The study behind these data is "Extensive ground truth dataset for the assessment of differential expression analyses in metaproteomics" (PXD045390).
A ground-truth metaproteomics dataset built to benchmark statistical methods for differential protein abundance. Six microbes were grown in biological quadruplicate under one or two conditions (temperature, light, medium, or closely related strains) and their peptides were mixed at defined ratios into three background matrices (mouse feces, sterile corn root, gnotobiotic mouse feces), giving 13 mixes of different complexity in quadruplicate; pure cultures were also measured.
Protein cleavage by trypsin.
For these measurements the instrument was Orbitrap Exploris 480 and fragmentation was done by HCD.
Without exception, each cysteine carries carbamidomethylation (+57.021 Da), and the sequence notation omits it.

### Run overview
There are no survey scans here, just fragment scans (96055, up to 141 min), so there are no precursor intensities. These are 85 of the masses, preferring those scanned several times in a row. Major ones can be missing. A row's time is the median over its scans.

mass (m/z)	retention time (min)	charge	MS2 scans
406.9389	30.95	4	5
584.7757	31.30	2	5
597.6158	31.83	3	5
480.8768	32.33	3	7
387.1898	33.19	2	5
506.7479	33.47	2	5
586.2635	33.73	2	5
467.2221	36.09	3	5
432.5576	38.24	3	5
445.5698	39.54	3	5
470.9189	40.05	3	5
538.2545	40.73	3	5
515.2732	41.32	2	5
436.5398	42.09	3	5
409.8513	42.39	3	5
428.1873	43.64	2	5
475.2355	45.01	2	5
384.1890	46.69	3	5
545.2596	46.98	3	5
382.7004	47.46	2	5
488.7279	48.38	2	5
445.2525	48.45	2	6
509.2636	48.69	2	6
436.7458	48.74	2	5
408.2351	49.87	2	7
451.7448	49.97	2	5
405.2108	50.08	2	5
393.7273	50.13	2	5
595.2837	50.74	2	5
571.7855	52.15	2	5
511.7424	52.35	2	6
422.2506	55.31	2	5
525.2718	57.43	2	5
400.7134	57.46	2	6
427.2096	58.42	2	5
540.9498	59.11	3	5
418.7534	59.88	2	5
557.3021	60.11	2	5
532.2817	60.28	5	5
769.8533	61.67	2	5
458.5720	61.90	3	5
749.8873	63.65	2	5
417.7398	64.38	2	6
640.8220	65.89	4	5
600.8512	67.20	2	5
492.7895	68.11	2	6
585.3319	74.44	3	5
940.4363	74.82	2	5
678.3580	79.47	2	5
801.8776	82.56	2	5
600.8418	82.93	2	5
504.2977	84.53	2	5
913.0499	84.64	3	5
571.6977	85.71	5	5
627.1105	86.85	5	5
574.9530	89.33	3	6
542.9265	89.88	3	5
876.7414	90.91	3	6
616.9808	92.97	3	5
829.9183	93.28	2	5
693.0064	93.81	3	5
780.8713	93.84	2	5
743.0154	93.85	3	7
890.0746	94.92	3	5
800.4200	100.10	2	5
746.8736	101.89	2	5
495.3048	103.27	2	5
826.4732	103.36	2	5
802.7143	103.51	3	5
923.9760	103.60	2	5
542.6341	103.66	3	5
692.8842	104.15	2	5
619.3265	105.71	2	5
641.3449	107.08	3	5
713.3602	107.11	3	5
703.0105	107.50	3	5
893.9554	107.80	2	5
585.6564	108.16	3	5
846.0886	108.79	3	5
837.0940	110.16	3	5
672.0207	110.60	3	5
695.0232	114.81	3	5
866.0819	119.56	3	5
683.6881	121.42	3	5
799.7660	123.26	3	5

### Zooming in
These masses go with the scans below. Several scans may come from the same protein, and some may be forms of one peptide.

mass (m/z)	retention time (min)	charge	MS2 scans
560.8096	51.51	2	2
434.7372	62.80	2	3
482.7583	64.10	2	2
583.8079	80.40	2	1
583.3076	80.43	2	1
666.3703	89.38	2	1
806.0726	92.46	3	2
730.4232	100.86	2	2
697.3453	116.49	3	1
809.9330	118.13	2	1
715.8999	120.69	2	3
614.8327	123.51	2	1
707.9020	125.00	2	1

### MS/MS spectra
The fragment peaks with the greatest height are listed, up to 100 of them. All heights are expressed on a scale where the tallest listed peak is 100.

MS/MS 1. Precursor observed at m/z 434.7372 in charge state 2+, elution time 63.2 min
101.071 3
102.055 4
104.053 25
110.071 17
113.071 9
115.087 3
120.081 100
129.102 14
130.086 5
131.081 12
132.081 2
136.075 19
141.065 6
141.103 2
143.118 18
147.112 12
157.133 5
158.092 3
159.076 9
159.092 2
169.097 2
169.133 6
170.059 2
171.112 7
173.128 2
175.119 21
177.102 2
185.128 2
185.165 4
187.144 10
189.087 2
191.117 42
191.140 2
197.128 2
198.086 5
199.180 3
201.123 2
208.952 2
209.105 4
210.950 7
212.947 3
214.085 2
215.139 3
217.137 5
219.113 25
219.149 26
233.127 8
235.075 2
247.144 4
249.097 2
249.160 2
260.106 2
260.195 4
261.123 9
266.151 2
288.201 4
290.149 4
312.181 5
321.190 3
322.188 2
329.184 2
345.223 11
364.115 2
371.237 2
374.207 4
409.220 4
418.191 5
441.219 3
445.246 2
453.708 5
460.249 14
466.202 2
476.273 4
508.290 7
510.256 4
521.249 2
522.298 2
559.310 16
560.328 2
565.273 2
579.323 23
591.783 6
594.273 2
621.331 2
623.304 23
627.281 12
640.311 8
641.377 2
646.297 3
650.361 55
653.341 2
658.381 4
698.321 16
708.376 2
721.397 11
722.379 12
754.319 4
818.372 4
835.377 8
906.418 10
Peptide candidates:
* FAAAYLGR 98%
Peak annotations:
* 120.081 = F immonium
* 136.075 = Y immonium
* 158.092 = y1-NH3
* 175.119 = y1
* 191.117 = a2
* 219.113 = b2
* 290.149 = b3
* 345.223 = y3
* 508.290 = y4
* 579.323 = y5
* 650.361 = y6
* 721.397 = y7
Likely interfering peptide: GTGLMPYLAHAGEEHR, 4+, precursor 435.46. Ions: b2 159.076, b4 329.184, y3 441.219, y5 627.281, y6 698.321, y7 835.377, y8 906.418

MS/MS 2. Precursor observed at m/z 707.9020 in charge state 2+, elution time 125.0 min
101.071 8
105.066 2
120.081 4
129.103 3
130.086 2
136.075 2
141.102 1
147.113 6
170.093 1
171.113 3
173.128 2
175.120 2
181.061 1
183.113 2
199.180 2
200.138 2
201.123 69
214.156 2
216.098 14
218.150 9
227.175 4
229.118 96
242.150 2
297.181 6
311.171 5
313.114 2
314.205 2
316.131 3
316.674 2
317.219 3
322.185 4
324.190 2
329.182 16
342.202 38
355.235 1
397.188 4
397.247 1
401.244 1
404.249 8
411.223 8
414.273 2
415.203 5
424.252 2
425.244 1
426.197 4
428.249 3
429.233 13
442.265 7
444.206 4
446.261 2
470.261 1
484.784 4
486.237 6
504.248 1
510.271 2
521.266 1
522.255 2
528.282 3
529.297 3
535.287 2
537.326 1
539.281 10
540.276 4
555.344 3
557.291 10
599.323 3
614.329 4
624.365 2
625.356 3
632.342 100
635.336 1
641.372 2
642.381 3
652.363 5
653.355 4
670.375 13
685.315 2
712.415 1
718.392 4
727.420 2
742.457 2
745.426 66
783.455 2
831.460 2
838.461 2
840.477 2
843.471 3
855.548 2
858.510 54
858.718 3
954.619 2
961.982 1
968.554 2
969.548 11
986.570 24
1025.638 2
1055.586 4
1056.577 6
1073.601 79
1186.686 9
Peptide candidates:
* DLLSQILPMSVAK 99%
Peak annotations:
* 101.071 = Q immonium
* 129.103 = y1-H2O
* 130.086 = y1-NH3
* 147.113 = y1
* 171.113 = int. VA
* 199.180 = int. LL-CO
* 200.138 = y2-H2O
* 201.123 = a2
* 214.156 = int. QI-CO
* 216.098 = int. SQ
* 218.150 = y2
* 227.175 = int. LL
* 229.118 = b2
* 242.150 = int. QI
* 311.171 = int. LSQ-H2O
* 314.205 = a3
* 316.131 = int. PMS
* 316.674 = y6(2+)
* 317.219 = y3
* 324.190 = b3-H2O
* 329.182 = int. LSQ
* 342.202 = b3
* 355.235 = int. QIL
* 404.249 = y4
* 411.223 = b4-H2O
* 415.203 = int. PMSV
* 429.233 = b4
* 442.265 = int. LLSQ
* 484.784 = y9-H2O(2+)
* 486.237 = int. PMSVA
* 529.297 = a5
* 535.287 = y5
* 539.281 = b5-H2O
* 557.291 = b5
* 614.329 = y6-H2O
* 632.342 = y6
* 642.381 = a6
* 652.363 = b6-H2O
* 653.355 = b6-NH3
* 670.375 = b6
* 727.420 = y7-H2O
* 745.426 = y7
* 783.455 = b7
* 858.510 = y8
* 968.554 = y9-H2O
* 969.548 = y9-NH3
* 986.570 = y9
* 1055.586 = y10-H2O
* 1056.577 = y10-NH3
* 1073.601 = y10
* 1186.686 = y11

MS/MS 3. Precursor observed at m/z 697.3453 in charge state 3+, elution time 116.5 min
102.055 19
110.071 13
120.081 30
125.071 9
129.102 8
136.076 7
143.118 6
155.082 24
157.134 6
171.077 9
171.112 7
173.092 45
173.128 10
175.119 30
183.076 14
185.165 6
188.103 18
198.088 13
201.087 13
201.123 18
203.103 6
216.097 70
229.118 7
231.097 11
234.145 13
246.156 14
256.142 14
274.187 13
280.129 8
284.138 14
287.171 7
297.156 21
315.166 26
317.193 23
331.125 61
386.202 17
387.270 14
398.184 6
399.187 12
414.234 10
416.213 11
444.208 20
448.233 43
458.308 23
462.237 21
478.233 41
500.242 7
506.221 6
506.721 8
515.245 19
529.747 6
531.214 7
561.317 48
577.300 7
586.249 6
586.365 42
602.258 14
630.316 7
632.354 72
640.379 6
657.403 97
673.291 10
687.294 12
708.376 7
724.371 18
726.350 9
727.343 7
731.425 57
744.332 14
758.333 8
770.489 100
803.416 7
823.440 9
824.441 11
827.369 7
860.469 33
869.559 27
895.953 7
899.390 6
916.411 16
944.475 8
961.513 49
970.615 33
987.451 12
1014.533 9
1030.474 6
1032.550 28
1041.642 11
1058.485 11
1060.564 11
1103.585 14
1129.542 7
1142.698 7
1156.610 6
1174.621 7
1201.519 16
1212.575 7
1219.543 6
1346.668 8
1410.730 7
Peptide candidates:
* NTVAGGPFGDAAATEVALMAAR 99%
Peak annotations:
* 102.055 = E immonium
* 120.081 = F immonium
* 143.118 = int. VA-CO
* 155.082 = int. GP
* 171.112 = int. VA
* 173.092 = int. AT
* 173.128 = int. TV-CO
* 175.119 = y1
* 188.103 = a2
* 198.088 = b2-H2O
* 201.123 = int. TV
* 203.103 = int. TE-CO
* 216.097 = b2
* 229.118 = int. EV
* 231.097 = int. TE
* 246.156 = y2
* 287.171 = a3
* 297.156 = b3-H2O
* 315.166 = b3
* 317.193 = y3
* 386.202 = b4
* 448.233 = y4
* 500.242 = b6
* 561.317 = y5
* 632.354 = y6
* 726.350 = b8-H2O
* 727.343 = b8-NH3
* 731.425 = y7
* 860.469 = y8
* 899.390 = b10-NH3
* 916.411 = b10
* 961.513 = y9
* 987.451 = b11
* 1014.533 = y10-H2O
* 1032.550 = y10
* 1058.485 = b12
* 1103.585 = y11
* 1156.610 = y12-H2O
* 1174.621 = y12
* 1346.668 = y14
Likely interfering peptide: TNDIAGDGTTTATVLAQAIVR, 3+, precursor 696.71. Ions: y2 274.187, b3 331.125, y3 387.270, b4 444.208, y4 458.308, b5 515.245, y5 586.365, y6 657.403, b7 687.294, y7 770.489, y8 869.559, y10 1041.642, b13 1219.543

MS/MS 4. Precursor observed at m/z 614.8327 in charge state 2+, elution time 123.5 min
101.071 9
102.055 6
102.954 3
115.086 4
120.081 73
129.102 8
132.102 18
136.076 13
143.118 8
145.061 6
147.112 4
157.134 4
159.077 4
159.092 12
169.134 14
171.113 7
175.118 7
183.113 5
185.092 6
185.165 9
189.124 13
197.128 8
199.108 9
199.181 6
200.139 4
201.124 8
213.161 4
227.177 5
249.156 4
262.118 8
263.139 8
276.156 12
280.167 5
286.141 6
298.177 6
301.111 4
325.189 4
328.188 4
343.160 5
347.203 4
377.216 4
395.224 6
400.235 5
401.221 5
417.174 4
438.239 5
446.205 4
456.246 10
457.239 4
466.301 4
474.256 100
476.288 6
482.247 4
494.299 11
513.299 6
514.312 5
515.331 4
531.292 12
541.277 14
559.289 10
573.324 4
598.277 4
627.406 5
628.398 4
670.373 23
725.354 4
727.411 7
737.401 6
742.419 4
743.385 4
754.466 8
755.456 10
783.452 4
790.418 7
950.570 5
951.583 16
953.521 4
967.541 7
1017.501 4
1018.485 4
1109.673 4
Peptide candidates:
* GGFPSLPVPTSGL 99%
Peak annotations:
* 120.081 = F immonium
* 132.102 = y1
* 145.061 = int. SG
* 169.134 = int. PV-CO
* 171.113 = y2-H2O
* 183.113 = int. SL-H2O
* 185.092 = int. PS
* 189.124 = y2
* 197.128 = int. PV
* 199.108 = int. PT
* 201.124 = int. SL
* 262.118 = b3
* 276.156 = y3
* 280.167 = int. PSL-H2O
* 286.141 = int. PTS
* 298.177 = int. PSL
* 343.160 = int. PTSG
* 446.205 = b5
* 456.246 = y5-H2O
* 474.256 = y5
* 494.299 = int. PSLPV
* 531.292 = a6
* 541.277 = b6-H2O
* 559.289 = b6
* 573.324 = y6
* 670.373 = y7
* 737.401 = b8-H2O
* 783.452 = y8
* 953.521 = b10
* 967.541 = y10

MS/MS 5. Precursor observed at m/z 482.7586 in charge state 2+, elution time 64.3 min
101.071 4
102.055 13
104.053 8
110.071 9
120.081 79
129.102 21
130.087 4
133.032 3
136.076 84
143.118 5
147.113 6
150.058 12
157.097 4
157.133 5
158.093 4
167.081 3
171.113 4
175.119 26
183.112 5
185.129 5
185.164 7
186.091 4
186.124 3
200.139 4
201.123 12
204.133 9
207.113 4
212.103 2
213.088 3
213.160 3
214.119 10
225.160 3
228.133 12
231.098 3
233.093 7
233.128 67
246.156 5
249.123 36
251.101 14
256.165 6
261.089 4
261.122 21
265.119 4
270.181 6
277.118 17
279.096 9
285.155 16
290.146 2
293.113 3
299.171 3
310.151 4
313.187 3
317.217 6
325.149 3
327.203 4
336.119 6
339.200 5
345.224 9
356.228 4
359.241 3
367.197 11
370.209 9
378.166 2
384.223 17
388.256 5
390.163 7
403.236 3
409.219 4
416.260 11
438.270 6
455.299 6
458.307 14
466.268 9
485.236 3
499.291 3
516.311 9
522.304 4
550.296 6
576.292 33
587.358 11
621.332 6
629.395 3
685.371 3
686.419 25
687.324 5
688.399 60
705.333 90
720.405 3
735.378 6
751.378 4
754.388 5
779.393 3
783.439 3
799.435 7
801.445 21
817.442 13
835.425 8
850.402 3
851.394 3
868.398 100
Peptide candidates:
* YDGLQALGK 99%
Peak annotations:
* 101.071 = Q immonium
* 129.102 = y1-H2O
* 130.087 = y1-NH3
* 136.076 = Y immonium
* 147.113 = y1
* 186.124 = y2-H2O
* 204.133 = y2
* 251.101 = a2
* 261.089 = b2-H2O
* 279.096 = b2
* 317.217 = y3
* 336.119 = b3
* 388.256 = y4
* 499.291 = y5-NH3
* 516.311 = y5
* 629.395 = y6
* 686.419 = y7
* 783.439 = y8-H2O
* 801.445 = y8
Likely interfering peptide: FETEIAVR, 2+, precursor 482.76. Ions: y1 175.119, b2 277.118, y3 345.224, b3 378.166, y4 458.307, y6 688.399, y7 817.442

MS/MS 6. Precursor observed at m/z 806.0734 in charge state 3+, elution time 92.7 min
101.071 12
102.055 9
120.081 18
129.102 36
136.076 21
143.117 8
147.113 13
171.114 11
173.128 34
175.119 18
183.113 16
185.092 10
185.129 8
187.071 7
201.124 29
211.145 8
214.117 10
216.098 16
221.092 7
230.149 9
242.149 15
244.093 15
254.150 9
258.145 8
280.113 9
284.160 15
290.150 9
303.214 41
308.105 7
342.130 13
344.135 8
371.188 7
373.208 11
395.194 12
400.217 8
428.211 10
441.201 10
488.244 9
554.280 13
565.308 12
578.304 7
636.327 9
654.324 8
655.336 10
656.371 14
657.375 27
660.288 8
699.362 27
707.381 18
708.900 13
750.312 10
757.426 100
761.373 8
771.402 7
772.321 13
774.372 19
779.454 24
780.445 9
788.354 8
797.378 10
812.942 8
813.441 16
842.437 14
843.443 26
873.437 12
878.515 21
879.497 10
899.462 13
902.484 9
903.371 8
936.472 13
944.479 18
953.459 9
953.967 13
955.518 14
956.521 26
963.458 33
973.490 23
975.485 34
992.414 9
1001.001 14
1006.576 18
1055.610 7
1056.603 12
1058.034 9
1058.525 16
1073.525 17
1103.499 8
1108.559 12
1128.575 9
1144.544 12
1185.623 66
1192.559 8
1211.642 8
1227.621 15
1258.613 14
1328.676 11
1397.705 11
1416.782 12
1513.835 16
Peptide candidates:
* VTTNEDDQPPAELQVTLFDKR 99%
Peak annotations:
* 101.071 = Q immonium
* 102.055 = E immonium
* 120.081 = F immonium
* 173.128 = a2
* 175.119 = y1
* 183.113 = b2-H2O
* 201.124 = b2
* 284.160 = b3-H2O
* 303.214 = y2
* 395.194 = int. PPAE
* 565.308 = y4
* 660.288 = b6
* 708.900 = y12(2+)
* 757.426 = y13(2+)
* 779.454 = y6
* 812.942 = y14-NH3(2+)
* 878.515 = y7
* 903.371 = b8
* 936.472 = y16(2+)
* 1001.001 = y17(2+)
* 1006.576 = y8
* 1058.034 = y18(2+)
* 1108.559 = y19(2+)
* 1416.782 = y12
* 1513.835 = y13

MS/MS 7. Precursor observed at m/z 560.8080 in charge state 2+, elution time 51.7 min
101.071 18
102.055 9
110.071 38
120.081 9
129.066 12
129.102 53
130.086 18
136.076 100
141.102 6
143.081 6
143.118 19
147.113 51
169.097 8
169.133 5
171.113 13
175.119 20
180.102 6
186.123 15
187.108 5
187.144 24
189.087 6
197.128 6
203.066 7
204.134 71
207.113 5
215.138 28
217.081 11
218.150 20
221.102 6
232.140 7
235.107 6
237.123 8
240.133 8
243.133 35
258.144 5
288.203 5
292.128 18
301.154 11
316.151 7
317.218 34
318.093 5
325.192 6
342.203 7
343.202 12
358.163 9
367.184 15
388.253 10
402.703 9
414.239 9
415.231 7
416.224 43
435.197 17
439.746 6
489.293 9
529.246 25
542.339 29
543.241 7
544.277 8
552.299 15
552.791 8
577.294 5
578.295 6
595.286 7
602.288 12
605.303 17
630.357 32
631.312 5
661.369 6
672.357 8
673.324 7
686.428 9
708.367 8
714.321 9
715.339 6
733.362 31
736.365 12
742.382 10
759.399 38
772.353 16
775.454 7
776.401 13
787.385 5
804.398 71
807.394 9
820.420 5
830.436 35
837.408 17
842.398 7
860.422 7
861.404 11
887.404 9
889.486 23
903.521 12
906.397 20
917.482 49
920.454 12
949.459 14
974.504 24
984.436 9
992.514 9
Compared with scan 5, the neutral mass is about 156.10 Da heavier. Recurring here: scan 5's y1, y2, y3 and y4. Shifted by that mass: scan 5's b2 to 435.197 (b3 here).
Peptide candidates:
* RYDGLQALGK 99%
Peak annotations:
* 101.071 = Q immonium
* 129.102 = y1-H2O
* 130.086 = y1-NH3
* 136.076 = Y immonium
* 147.113 = y1
* 186.123 = y2-H2O
* 187.108 = y2-NH3
* 204.134 = y2
* 317.218 = y3
* 367.184 = b6(2+)
* 388.253 = y4
* 402.703 = b7(2+)
* 435.197 = b3
* 552.299 = precursor-NH3(2+)
* 605.303 = b5
* 733.362 = b6
* 776.401 = a7
* 804.398 = b7
* 889.486 = a8
* 917.482 = b8
* 974.504 = b9

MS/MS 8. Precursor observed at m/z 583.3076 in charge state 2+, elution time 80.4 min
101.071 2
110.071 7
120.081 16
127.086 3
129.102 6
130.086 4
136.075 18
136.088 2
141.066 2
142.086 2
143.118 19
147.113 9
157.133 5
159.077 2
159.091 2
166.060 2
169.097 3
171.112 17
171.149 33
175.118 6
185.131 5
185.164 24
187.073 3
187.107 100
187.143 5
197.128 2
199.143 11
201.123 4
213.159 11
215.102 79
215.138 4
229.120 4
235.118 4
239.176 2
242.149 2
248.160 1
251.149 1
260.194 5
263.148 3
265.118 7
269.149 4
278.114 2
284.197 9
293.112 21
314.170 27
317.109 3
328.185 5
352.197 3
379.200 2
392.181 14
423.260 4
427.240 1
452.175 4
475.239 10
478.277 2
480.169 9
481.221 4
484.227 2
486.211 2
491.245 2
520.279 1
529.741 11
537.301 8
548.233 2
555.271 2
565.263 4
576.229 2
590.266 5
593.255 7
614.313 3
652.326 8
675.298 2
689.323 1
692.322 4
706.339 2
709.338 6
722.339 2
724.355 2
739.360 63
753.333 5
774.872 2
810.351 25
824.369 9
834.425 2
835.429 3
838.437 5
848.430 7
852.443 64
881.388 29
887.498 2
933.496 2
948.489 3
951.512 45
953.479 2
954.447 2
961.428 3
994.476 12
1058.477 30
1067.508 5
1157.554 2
Peptide candidates:
* DVVLSDNYIK 99%
Peak annotations:
* 129.102 = y1-H2O
* 130.086 = y1-NH3
* 136.075 = Y immonium
* 147.113 = y1
* 185.164 = int. VL-CO
* 187.107 = a2
* 201.123 = int. LS
* 213.159 = int. VL
* 215.102 = b2
* 260.194 = y2
* 278.114 = int. NY
* 314.170 = b3
* 317.109 = int. SDN
* 423.260 = y3
* 480.169 = int. SDNY
* 520.279 = y4-NH3
* 537.301 = y4
* 652.326 = y5
* 722.339 = y6-NH3
* 739.360 = y6
* 834.425 = y7-H2O
* 852.443 = y7
* 933.496 = y8-H2O
* 951.512 = y8
Likely interfering peptide: VVYEVVPHDGGWAYR, 3+, precursor 582.96. Ions: y1 175.118, b2 199.143, b4 491.245, y6 709.338, y7 824.369, y8 961.428, y9 1058.477

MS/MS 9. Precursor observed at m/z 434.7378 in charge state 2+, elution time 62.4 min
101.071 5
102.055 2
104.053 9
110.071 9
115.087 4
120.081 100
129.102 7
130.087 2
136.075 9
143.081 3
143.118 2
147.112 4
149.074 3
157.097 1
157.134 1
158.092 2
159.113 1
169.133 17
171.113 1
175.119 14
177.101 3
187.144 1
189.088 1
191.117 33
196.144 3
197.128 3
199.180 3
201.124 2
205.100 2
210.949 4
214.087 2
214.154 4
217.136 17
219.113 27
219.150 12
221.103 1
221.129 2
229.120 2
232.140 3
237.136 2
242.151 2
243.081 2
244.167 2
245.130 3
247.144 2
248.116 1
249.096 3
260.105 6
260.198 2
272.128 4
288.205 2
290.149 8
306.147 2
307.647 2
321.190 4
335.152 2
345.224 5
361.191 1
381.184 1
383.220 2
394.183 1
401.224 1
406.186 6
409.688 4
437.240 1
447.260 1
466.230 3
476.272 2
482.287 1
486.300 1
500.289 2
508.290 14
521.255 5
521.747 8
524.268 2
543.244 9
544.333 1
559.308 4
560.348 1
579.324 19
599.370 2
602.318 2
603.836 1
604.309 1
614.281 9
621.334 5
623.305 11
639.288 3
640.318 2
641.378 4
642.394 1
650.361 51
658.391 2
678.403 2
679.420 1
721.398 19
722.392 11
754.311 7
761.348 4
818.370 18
Same precursor as scan 1. Shared peaks include scan 1's b2, b3, y1, y3, y4, y5, y6 and y7.
Peptide candidates:
* FAAAYLGR 99%
Peak annotations:
* 115.087 = int. AA-CO
* 120.081 = F immonium
* 136.075 = Y immonium
* 143.081 = int. AA
* 143.118 = int. LG-CO
* 158.092 = y1-NH3
* 171.113 = int. LG
* 175.119 = y1
* 191.117 = a2
* 219.113 = b2
* 232.140 = y2
* 290.149 = b3
* 306.147 = int. AAY
* 345.224 = y3
* 508.290 = y4
* 579.324 = y5
* 650.361 = y6
* 721.398 = y7
Likely interfering peptide: IMQLGFAHACR, 3+, precursor 435.22. Ions: b2 245.130, y2 335.152, y3 406.186, y4 543.244, y5 614.281, y6 761.348, y7 818.370

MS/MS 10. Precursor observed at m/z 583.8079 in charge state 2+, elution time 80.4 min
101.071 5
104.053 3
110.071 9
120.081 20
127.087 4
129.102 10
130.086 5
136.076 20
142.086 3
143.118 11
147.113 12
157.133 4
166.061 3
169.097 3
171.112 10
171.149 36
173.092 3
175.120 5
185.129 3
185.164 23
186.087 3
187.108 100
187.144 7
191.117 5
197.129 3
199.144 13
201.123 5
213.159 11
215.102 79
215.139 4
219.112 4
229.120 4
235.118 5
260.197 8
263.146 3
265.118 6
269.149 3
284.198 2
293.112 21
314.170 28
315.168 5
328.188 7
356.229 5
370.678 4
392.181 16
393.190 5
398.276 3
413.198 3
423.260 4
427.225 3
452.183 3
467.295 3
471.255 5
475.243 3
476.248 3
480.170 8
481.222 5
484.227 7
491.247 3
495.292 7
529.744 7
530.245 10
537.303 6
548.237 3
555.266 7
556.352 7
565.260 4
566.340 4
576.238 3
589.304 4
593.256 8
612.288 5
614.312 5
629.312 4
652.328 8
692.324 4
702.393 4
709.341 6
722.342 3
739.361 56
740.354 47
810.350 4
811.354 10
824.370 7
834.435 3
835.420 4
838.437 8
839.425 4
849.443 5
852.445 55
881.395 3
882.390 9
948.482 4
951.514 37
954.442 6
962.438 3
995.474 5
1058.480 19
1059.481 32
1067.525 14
Peptide candidates:
* DVVLSDNYIK with an M+1 precursor 99%
Peak annotations:
* 129.102 = y1-H2O
* 130.086 = y1-NH3
* 136.076 = Y immonium
* 147.113 = y1
* 171.149 = int. VV-CO
* 185.164 = int. VL-CO
* 187.108 = a2
* 199.144 = int. VV
* 201.123 = int. LS
* 213.159 = int. VL
* 215.102 = b2
* 260.197 = y2
* 314.170 = b3
* 423.260 = y3
* 480.170 = int. SDNY
* 537.303 = y4
* 629.312 = b6
* 652.328 = y5
* 722.342 = y6-NH3
* 739.361 = y6
* 834.435 = y7-H2O
* 835.420 = y7-NH3
* 852.445 = y7
* 951.514 = y8

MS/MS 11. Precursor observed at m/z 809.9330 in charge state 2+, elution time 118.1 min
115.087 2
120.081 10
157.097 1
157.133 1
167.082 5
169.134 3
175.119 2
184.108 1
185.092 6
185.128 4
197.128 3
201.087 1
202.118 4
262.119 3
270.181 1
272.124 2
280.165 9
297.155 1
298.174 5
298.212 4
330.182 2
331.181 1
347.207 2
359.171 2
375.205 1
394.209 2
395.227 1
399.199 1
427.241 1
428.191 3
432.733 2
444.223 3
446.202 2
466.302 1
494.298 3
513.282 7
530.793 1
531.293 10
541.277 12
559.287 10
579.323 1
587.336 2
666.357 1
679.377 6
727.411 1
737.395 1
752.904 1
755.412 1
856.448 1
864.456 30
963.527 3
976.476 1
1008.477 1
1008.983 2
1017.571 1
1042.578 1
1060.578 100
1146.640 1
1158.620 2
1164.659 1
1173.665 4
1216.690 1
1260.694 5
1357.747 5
Relative to scan 4, the neutral mass is about 390.20 Da heavier. Shared peaks include that scan's b3, b5 and b6. Shifted by that mass: that scan's y2 to 579.323 (y5 here), y3 to 666.357 (y6 here), y5 to 864.456 (y8 here), y6 to 963.527 (y9 here), y7 to 1060.578 (y10 here).
Peptide candidates:
* GGFPSLPVPTSGLSFR 99%
Peak annotations:
* 120.081 = F immonium
* 157.097 = int. PS-CO
* 167.082 = int. PS-H2O
* 169.134 = int. PV-CO
* 175.119 = y1
* 185.092 = int. PS
* 197.128 = int. PV
* 262.119 = b3
* 280.165 = int. PSL-H2O
* 298.174 = int. PSL
* 359.171 = b4
* 395.227 = int. PSLP
* 428.191 = b5-H2O
* 432.733 = y8(2+)
* 446.202 = b5
* 494.298 = int. PSLPV
* 530.793 = y10(2+)
* 531.293 = a6
* 541.277 = b6-H2O
* 559.287 = b6
* 579.323 = y5
* 587.336 = y11(2+)
* 666.357 = y6
* 679.377 = y13(2+)
* 727.411 = a8
* 737.395 = b8-H2O
* 752.904 = y14(2+)
* 755.412 = b8
* 864.456 = y8
* 963.527 = y9
* 1060.578 = y10
* 1173.665 = y11
* 1260.694 = y12
* 1357.747 = y13

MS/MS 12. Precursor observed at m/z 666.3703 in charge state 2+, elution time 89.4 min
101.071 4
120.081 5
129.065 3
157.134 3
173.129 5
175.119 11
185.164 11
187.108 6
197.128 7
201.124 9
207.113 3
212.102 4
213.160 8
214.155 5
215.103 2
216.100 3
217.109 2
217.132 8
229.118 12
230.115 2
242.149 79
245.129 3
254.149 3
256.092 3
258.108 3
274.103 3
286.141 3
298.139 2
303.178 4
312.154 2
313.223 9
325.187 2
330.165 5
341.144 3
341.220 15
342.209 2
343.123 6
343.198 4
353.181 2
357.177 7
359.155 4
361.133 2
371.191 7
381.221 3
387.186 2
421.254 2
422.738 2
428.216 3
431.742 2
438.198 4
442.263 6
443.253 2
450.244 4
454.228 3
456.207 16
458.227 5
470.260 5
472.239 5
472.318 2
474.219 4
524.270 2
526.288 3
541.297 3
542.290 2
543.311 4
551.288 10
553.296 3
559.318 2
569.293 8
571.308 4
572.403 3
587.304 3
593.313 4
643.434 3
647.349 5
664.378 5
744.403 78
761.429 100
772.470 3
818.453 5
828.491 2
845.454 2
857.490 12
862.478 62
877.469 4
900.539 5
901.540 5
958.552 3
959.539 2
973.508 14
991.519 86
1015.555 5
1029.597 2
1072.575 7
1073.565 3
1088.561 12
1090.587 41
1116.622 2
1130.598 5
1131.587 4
Peptide candidates:
* GAIVETPLTFQR 99%
Peak annotations:
* 101.071 = a2
* 120.081 = F immonium
* 129.065 = b2
* 175.119 = y1
* 185.164 = int. IV-CO
* 213.160 = int. IV
* 214.155 = a3
* 229.118 = int. VE
* 242.149 = b3
* 303.178 = y2
* 312.154 = int. VET-H2O
* 313.223 = a4
* 330.165 = int. VET
* 341.220 = b4
* 381.221 = y6(2+)
* 422.738 = y7-H2O(2+)
* 431.742 = y7(2+)
* 442.263 = a5
* 450.244 = y3
* 470.260 = b5
* 543.311 = a6
* 551.288 = y4
* 553.296 = b6-H2O
* 571.308 = b6
* 647.349 = y5-NH3
* 664.378 = y5
* 744.403 = y6-NH3
* 761.429 = y6
* 845.454 = y7-NH3
* 862.478 = y7
* 973.508 = y8-H2O
* 991.519 = y8
* 1072.575 = y9-H2O
* 1073.565 = y9-NH3
* 1090.587 = y9
Likely interfering peptide: LSDGTLPPEVFR, 2+, precursor 665.85. Ions: b2 201.124, y3 421.254, b5 474.219, b6 587.304, y7 857.490, y9 1015.555

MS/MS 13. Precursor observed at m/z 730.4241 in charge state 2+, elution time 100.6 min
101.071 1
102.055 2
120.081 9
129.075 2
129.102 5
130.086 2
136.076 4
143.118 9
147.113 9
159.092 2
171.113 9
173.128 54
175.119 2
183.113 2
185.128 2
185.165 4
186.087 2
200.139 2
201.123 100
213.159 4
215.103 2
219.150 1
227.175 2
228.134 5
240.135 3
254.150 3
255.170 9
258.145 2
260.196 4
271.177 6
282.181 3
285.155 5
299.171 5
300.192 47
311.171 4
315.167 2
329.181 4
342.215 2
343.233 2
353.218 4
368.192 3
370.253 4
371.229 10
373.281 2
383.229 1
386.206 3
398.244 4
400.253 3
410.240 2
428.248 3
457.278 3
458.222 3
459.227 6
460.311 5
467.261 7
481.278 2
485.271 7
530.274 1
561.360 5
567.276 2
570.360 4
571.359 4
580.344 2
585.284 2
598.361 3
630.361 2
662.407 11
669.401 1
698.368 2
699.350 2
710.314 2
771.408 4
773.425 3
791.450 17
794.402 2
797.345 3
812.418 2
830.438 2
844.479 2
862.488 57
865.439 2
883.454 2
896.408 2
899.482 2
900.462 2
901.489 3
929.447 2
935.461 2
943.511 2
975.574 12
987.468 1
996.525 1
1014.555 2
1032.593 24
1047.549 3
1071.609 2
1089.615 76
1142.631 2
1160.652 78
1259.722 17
Peptide candidates:
* SLVAGGIAETTSLLK 99%
Peak annotations:
* 102.055 = E immonium
* 129.102 = y1-H2O
* 130.086 = y1-NH3
* 143.118 = int. VA-CO
* 147.113 = y1
* 171.113 = int. VA
* 173.128 = a2
* 183.113 = b2-H2O
* 185.128 = int. IA
* 185.165 = int. LV-CO
* 186.087 = int. AGG
* 201.123 = b2
* 213.159 = int. LV
* 227.175 = int. LL
* 228.134 = int. VAG
* 260.196 = y2
* 282.181 = b3-H2O
* 285.155 = int. VAGG
* 299.171 = int. AGGI
* 300.192 = b3
* 343.233 = a4
* 353.218 = b4-H2O
* 371.229 = b4
* 373.281 = y3
* 400.253 = a5
* 410.240 = b5-H2O
* 428.248 = b5
* 457.278 = a6
* 460.311 = y4
* 467.261 = b6-H2O
* 485.271 = b6
* 561.360 = y5
* 570.360 = a7
* 580.344 = b7-H2O
* 598.361 = b7
* 630.361 = y13(2+)
* 662.407 = y6
* 791.450 = y7
* 844.479 = y8-H2O
* 862.488 = y8
* 899.482 = b10
* 975.574 = y9
* 1032.593 = y10
* 1071.609 = y11-H2O
* 1089.615 = y11
* 1142.631 = y12-H2O
* 1160.652 = y12
* 1259.722 = y13

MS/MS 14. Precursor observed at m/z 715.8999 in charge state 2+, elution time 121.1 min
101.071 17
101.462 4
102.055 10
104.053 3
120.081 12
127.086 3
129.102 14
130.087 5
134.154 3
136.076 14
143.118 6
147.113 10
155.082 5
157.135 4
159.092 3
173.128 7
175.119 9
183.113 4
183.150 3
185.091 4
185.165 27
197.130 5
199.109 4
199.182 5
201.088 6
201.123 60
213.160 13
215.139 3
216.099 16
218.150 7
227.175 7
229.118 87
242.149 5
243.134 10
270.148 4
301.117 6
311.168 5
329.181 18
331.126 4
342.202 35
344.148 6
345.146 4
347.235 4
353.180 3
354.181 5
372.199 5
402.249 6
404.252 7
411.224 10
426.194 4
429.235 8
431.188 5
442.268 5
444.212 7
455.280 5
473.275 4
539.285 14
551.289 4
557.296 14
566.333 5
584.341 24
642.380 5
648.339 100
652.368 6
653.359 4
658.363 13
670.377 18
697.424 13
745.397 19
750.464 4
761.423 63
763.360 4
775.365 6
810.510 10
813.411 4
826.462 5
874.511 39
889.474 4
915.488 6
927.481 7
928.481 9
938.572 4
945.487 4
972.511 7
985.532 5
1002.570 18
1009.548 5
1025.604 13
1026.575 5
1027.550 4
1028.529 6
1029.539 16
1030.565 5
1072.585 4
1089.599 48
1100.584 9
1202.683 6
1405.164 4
Compared with scan 2, the neutral mass is about 16.00 Da heavier. The peaks in common include scan 2's b2, b3, b4, b5, b6, y1, y2 and y4. Moved by the same mass: that scan's y5 to 551.289, y6 to 648.339, y7 to 761.423, y8 to 874.511, y9 to 1002.570.
Peptide candidates:
* DLLSQILPM(+15.99)SVAK 99%
Peak annotations:
* 101.071 = Q immonium
* 104.053 = M immonium
* 129.102 = y1-H2O
* 130.087 = y1-NH3
* 147.113 = y1
* 199.182 = int. LL-CO
* 201.123 = a2
* 216.099 = int. SQ
* 218.150 = y2
* 227.175 = int. LL
* 229.118 = b2
* 242.149 = int. QI
* 329.181 = int. LSQ
* 342.202 = b3
* 404.252 = y4
* 411.224 = b4-H2O
* 429.235 = b4
* 442.268 = int. LLSQ
* 539.285 = b5-H2O
* 551.289 = y5
* 557.296 = b5
* 584.341 = y6-CH4SO
* 642.380 = a6
* 648.339 = y6
* 652.368 = b6-H2O
* 653.359 = b6-NH3
* 670.377 = b6
* 697.424 = y7-CH4SO
* 761.423 = y7
* 810.510 = y8-CH4SO
* 874.511 = y8
* 938.572 = y9-CH4SO
* 985.532 = y9-NH3
* 1002.570 = y9
* 1009.548 = b9-H2O
* 1025.604 = y10-CH4SO
* 1027.550 = b9
* 1072.585 = y10-NH3
* 1089.599 = y10
* 1202.683 = y11

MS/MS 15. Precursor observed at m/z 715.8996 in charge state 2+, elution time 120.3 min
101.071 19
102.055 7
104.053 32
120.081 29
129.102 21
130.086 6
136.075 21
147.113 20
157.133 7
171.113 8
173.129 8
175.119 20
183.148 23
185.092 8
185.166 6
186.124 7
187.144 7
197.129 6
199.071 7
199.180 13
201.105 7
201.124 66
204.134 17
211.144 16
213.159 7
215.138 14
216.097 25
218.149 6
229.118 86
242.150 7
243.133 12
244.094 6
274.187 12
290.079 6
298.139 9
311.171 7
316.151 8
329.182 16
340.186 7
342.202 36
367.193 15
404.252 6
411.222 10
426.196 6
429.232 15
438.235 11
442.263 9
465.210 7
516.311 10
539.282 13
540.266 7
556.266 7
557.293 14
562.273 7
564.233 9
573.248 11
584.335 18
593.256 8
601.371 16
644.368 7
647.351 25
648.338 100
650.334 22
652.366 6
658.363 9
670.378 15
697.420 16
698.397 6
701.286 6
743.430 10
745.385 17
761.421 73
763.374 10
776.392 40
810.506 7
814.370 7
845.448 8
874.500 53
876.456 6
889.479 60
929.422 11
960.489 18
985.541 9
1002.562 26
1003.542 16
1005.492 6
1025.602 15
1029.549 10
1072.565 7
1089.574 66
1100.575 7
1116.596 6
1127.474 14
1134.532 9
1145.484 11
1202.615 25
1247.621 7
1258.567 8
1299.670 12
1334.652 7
The same precursor as scan 14. Recurring here: that scan's b6, y1, y2, y4, y6, y7, y8 and y9.
Peptide candidates:
* DLLSQILPM(+15.99)SVAK 99%
Peak annotations:
* 101.071 = Q immonium
* 104.053 = M immonium
* 129.102 = y1-H2O
* 130.086 = y1-NH3
* 147.113 = y1
* 201.124 = a2
* 218.149 = y2
* 229.118 = b2
* 311.171 = int. LSQ-H2O
* 329.182 = int. LSQ
* 342.202 = b3
* 404.252 = y4
* 411.222 = b4-H2O
* 429.232 = b4
* 442.263 = int. LLSQ
* 539.282 = b5-H2O
* 540.266 = b5-NH3
* 557.293 = b5
* 584.335 = y6-CH4SO
* 648.338 = y6
* 652.366 = b6-H2O
* 670.378 = b6
* 697.420 = y7-CH4SO
* 761.421 = y7
* 810.506 = y8-CH4SO
* 874.500 = y8
* 985.541 = y9-NH3
* 1002.562 = y9
* 1025.602 = y10-CH4SO
* 1072.565 = y10-NH3
Likely interfering peptide: CEKPDALDDTILEMIEVR, 3+, precursor 716.35. Ions: y1 175.119, y2 274.187, b2 290.079, y4 516.311, y5 647.351, b6 701.286, y6 776.392, b7 814.370, y7 889.479, b10 1145.484, b11 1258.567

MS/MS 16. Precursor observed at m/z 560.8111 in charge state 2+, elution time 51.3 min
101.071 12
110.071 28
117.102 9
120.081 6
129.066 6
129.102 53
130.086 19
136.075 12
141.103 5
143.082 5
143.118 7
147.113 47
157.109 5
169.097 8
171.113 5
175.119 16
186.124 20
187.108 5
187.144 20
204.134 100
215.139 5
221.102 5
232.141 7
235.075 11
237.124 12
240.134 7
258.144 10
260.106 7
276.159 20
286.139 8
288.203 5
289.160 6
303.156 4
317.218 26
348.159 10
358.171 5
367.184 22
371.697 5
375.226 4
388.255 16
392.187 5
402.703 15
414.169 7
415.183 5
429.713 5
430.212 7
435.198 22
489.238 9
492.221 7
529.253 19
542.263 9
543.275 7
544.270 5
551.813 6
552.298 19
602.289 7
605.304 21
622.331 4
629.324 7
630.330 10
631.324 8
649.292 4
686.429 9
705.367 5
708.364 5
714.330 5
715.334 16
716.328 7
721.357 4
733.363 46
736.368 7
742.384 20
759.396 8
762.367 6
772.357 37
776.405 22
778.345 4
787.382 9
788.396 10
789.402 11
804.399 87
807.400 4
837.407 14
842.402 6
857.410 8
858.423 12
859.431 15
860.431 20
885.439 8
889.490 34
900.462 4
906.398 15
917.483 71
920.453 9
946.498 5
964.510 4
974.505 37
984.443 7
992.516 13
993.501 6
Same precursor as scan 7 and at about the same time. Recurring here: that scan's b7, b7(2+), b8, b9, y1, y2, y3 and y4.
Peptide candidates:
* RYDGLQALGK 99%
Peak annotations:
* 101.071 = Q immonium
* 129.102 = y1-H2O
* 130.086 = y1-NH3
* 136.075 = Y immonium
* 143.118 = int. GL-CO
* 147.113 = y1
* 171.113 = int. GL
* 186.124 = y2-H2O
* 187.108 = y2-NH3
* 204.134 = y2
* 286.139 = int. DGL
* 303.156 = b5(2+)
* 317.218 = y3
* 367.184 = b6(2+)
* 388.255 = y4
* 402.703 = b7(2+)
* 435.198 = b3
* 492.221 = b4
* 552.298 = precursor-NH3(2+)
* 605.304 = b5
* 705.367 = a6
* 733.363 = b6
* 776.405 = a7
* 804.399 = b7
* 889.490 = a8
* 900.462 = b8-NH3
* 917.483 = b8
* 946.498 = y9-H2O
* 964.510 = y9
* 974.505 = b9

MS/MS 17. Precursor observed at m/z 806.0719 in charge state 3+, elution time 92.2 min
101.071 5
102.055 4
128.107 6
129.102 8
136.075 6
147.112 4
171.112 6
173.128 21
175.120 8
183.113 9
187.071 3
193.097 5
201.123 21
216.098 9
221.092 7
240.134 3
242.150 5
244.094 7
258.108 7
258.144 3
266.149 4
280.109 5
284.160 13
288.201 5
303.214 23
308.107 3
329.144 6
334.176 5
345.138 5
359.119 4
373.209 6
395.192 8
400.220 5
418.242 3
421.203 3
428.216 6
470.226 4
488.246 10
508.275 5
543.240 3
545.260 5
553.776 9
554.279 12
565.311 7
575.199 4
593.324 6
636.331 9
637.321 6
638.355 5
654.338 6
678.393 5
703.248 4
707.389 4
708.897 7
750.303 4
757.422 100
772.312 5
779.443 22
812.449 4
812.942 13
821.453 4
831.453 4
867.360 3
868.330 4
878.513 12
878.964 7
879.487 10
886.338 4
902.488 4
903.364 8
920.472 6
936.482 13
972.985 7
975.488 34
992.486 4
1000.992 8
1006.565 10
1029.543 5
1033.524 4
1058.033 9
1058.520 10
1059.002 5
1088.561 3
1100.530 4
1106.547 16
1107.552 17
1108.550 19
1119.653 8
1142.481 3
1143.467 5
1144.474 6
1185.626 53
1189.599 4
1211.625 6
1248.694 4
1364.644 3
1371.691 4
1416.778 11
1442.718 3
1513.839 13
The same precursor as scan 6 and at about the same time. Recurring here: scan 6's y12, y12(2+), y13, y13(2+), y16(2+), y17(2+), y18(2+) and y19(2+).
Peptide candidates:
* VTTNEDDQPPAELQVTLFDKR 99%
Peak annotations:
* 101.071 = Q immonium
* 102.055 = E immonium
* 173.128 = a2
* 175.120 = y1
* 183.113 = b2-H2O
* 201.123 = b2
* 216.098 = int. TN
* 244.094 = int. NE
* 266.149 = int. PPA
* 284.160 = b3-H2O
* 303.214 = y2
* 359.119 = int. NED
* 395.192 = int. PPAE
* 418.242 = y3
* 508.275 = int. PPAEL
* 545.260 = b5
* 565.311 = y4
* 636.331 = int. PPAELQ
* 678.393 = y5
* 708.897 = y12(2+)
* 757.422 = y13(2+)
* 779.443 = y6
* 812.449 = y14-H2O(2+)
* 812.942 = y14-NH3(2+)
* 821.453 = y14(2+)
* 878.513 = y7
* 878.964 = y15(2+)
* 886.338 = b8-NH3
* 903.364 = b8
* 936.482 = y16(2+)
* 992.486 = y17-NH3(2+)
* 1000.992 = y17(2+)
* 1006.565 = y8
* 1058.033 = y18(2+)
* 1108.550 = y19(2+)
* 1119.653 = y9
* 1248.694 = y10
* 1416.778 = y12
* 1513.839 = y13
Likely interfering peptide: VAAGEPLPFAQEDIR, 2+, precursor 806.92. Ions: b2 171.112, b3 242.150, y2 288.201, b5 428.216, b7 638.355, y8 975.488, y10 1185.626, y12 1371.691

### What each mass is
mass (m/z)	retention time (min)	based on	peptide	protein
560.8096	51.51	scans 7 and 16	RYDGLQALGK	pssF
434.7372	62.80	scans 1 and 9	FAAAYLGR	pssF
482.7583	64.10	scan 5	YDGLQALGK	pssF
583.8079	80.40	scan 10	DVVLSDNYIK with an M+1 precursor	pssF
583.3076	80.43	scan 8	DVVLSDNYIK	pssF
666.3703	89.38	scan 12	GAIVETPLTFQR	pssF
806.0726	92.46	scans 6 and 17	VTTNEDDQPPAELQVTLFDKR	pssF
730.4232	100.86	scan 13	SLVAGGIAETTSLLK	pssF
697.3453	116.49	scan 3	NTVAGGPFGDAAATEVALMAAR	pssF
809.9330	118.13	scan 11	GGFPSLPVPTSGLSFR	pssF
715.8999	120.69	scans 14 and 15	DLLSQILPM(+15.99)SVAK	pssF
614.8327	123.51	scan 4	GGFPSLPVPTSGL	pssF
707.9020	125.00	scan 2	DLLSQILPMSVAK	pssF

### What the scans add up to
- Scans 1, 2, 3, 4, 5, 6, 7, 8, 9, 10, 11, 12, 13, 14, 15, 16 and 17: 11 peptides of Glycosyl transferase (pssF, Q1MD37, Rhizobium johnstonii). These scans cover residues 114-134, 140-155, 157-199, 230-254 and 261-282 of its 294 residues.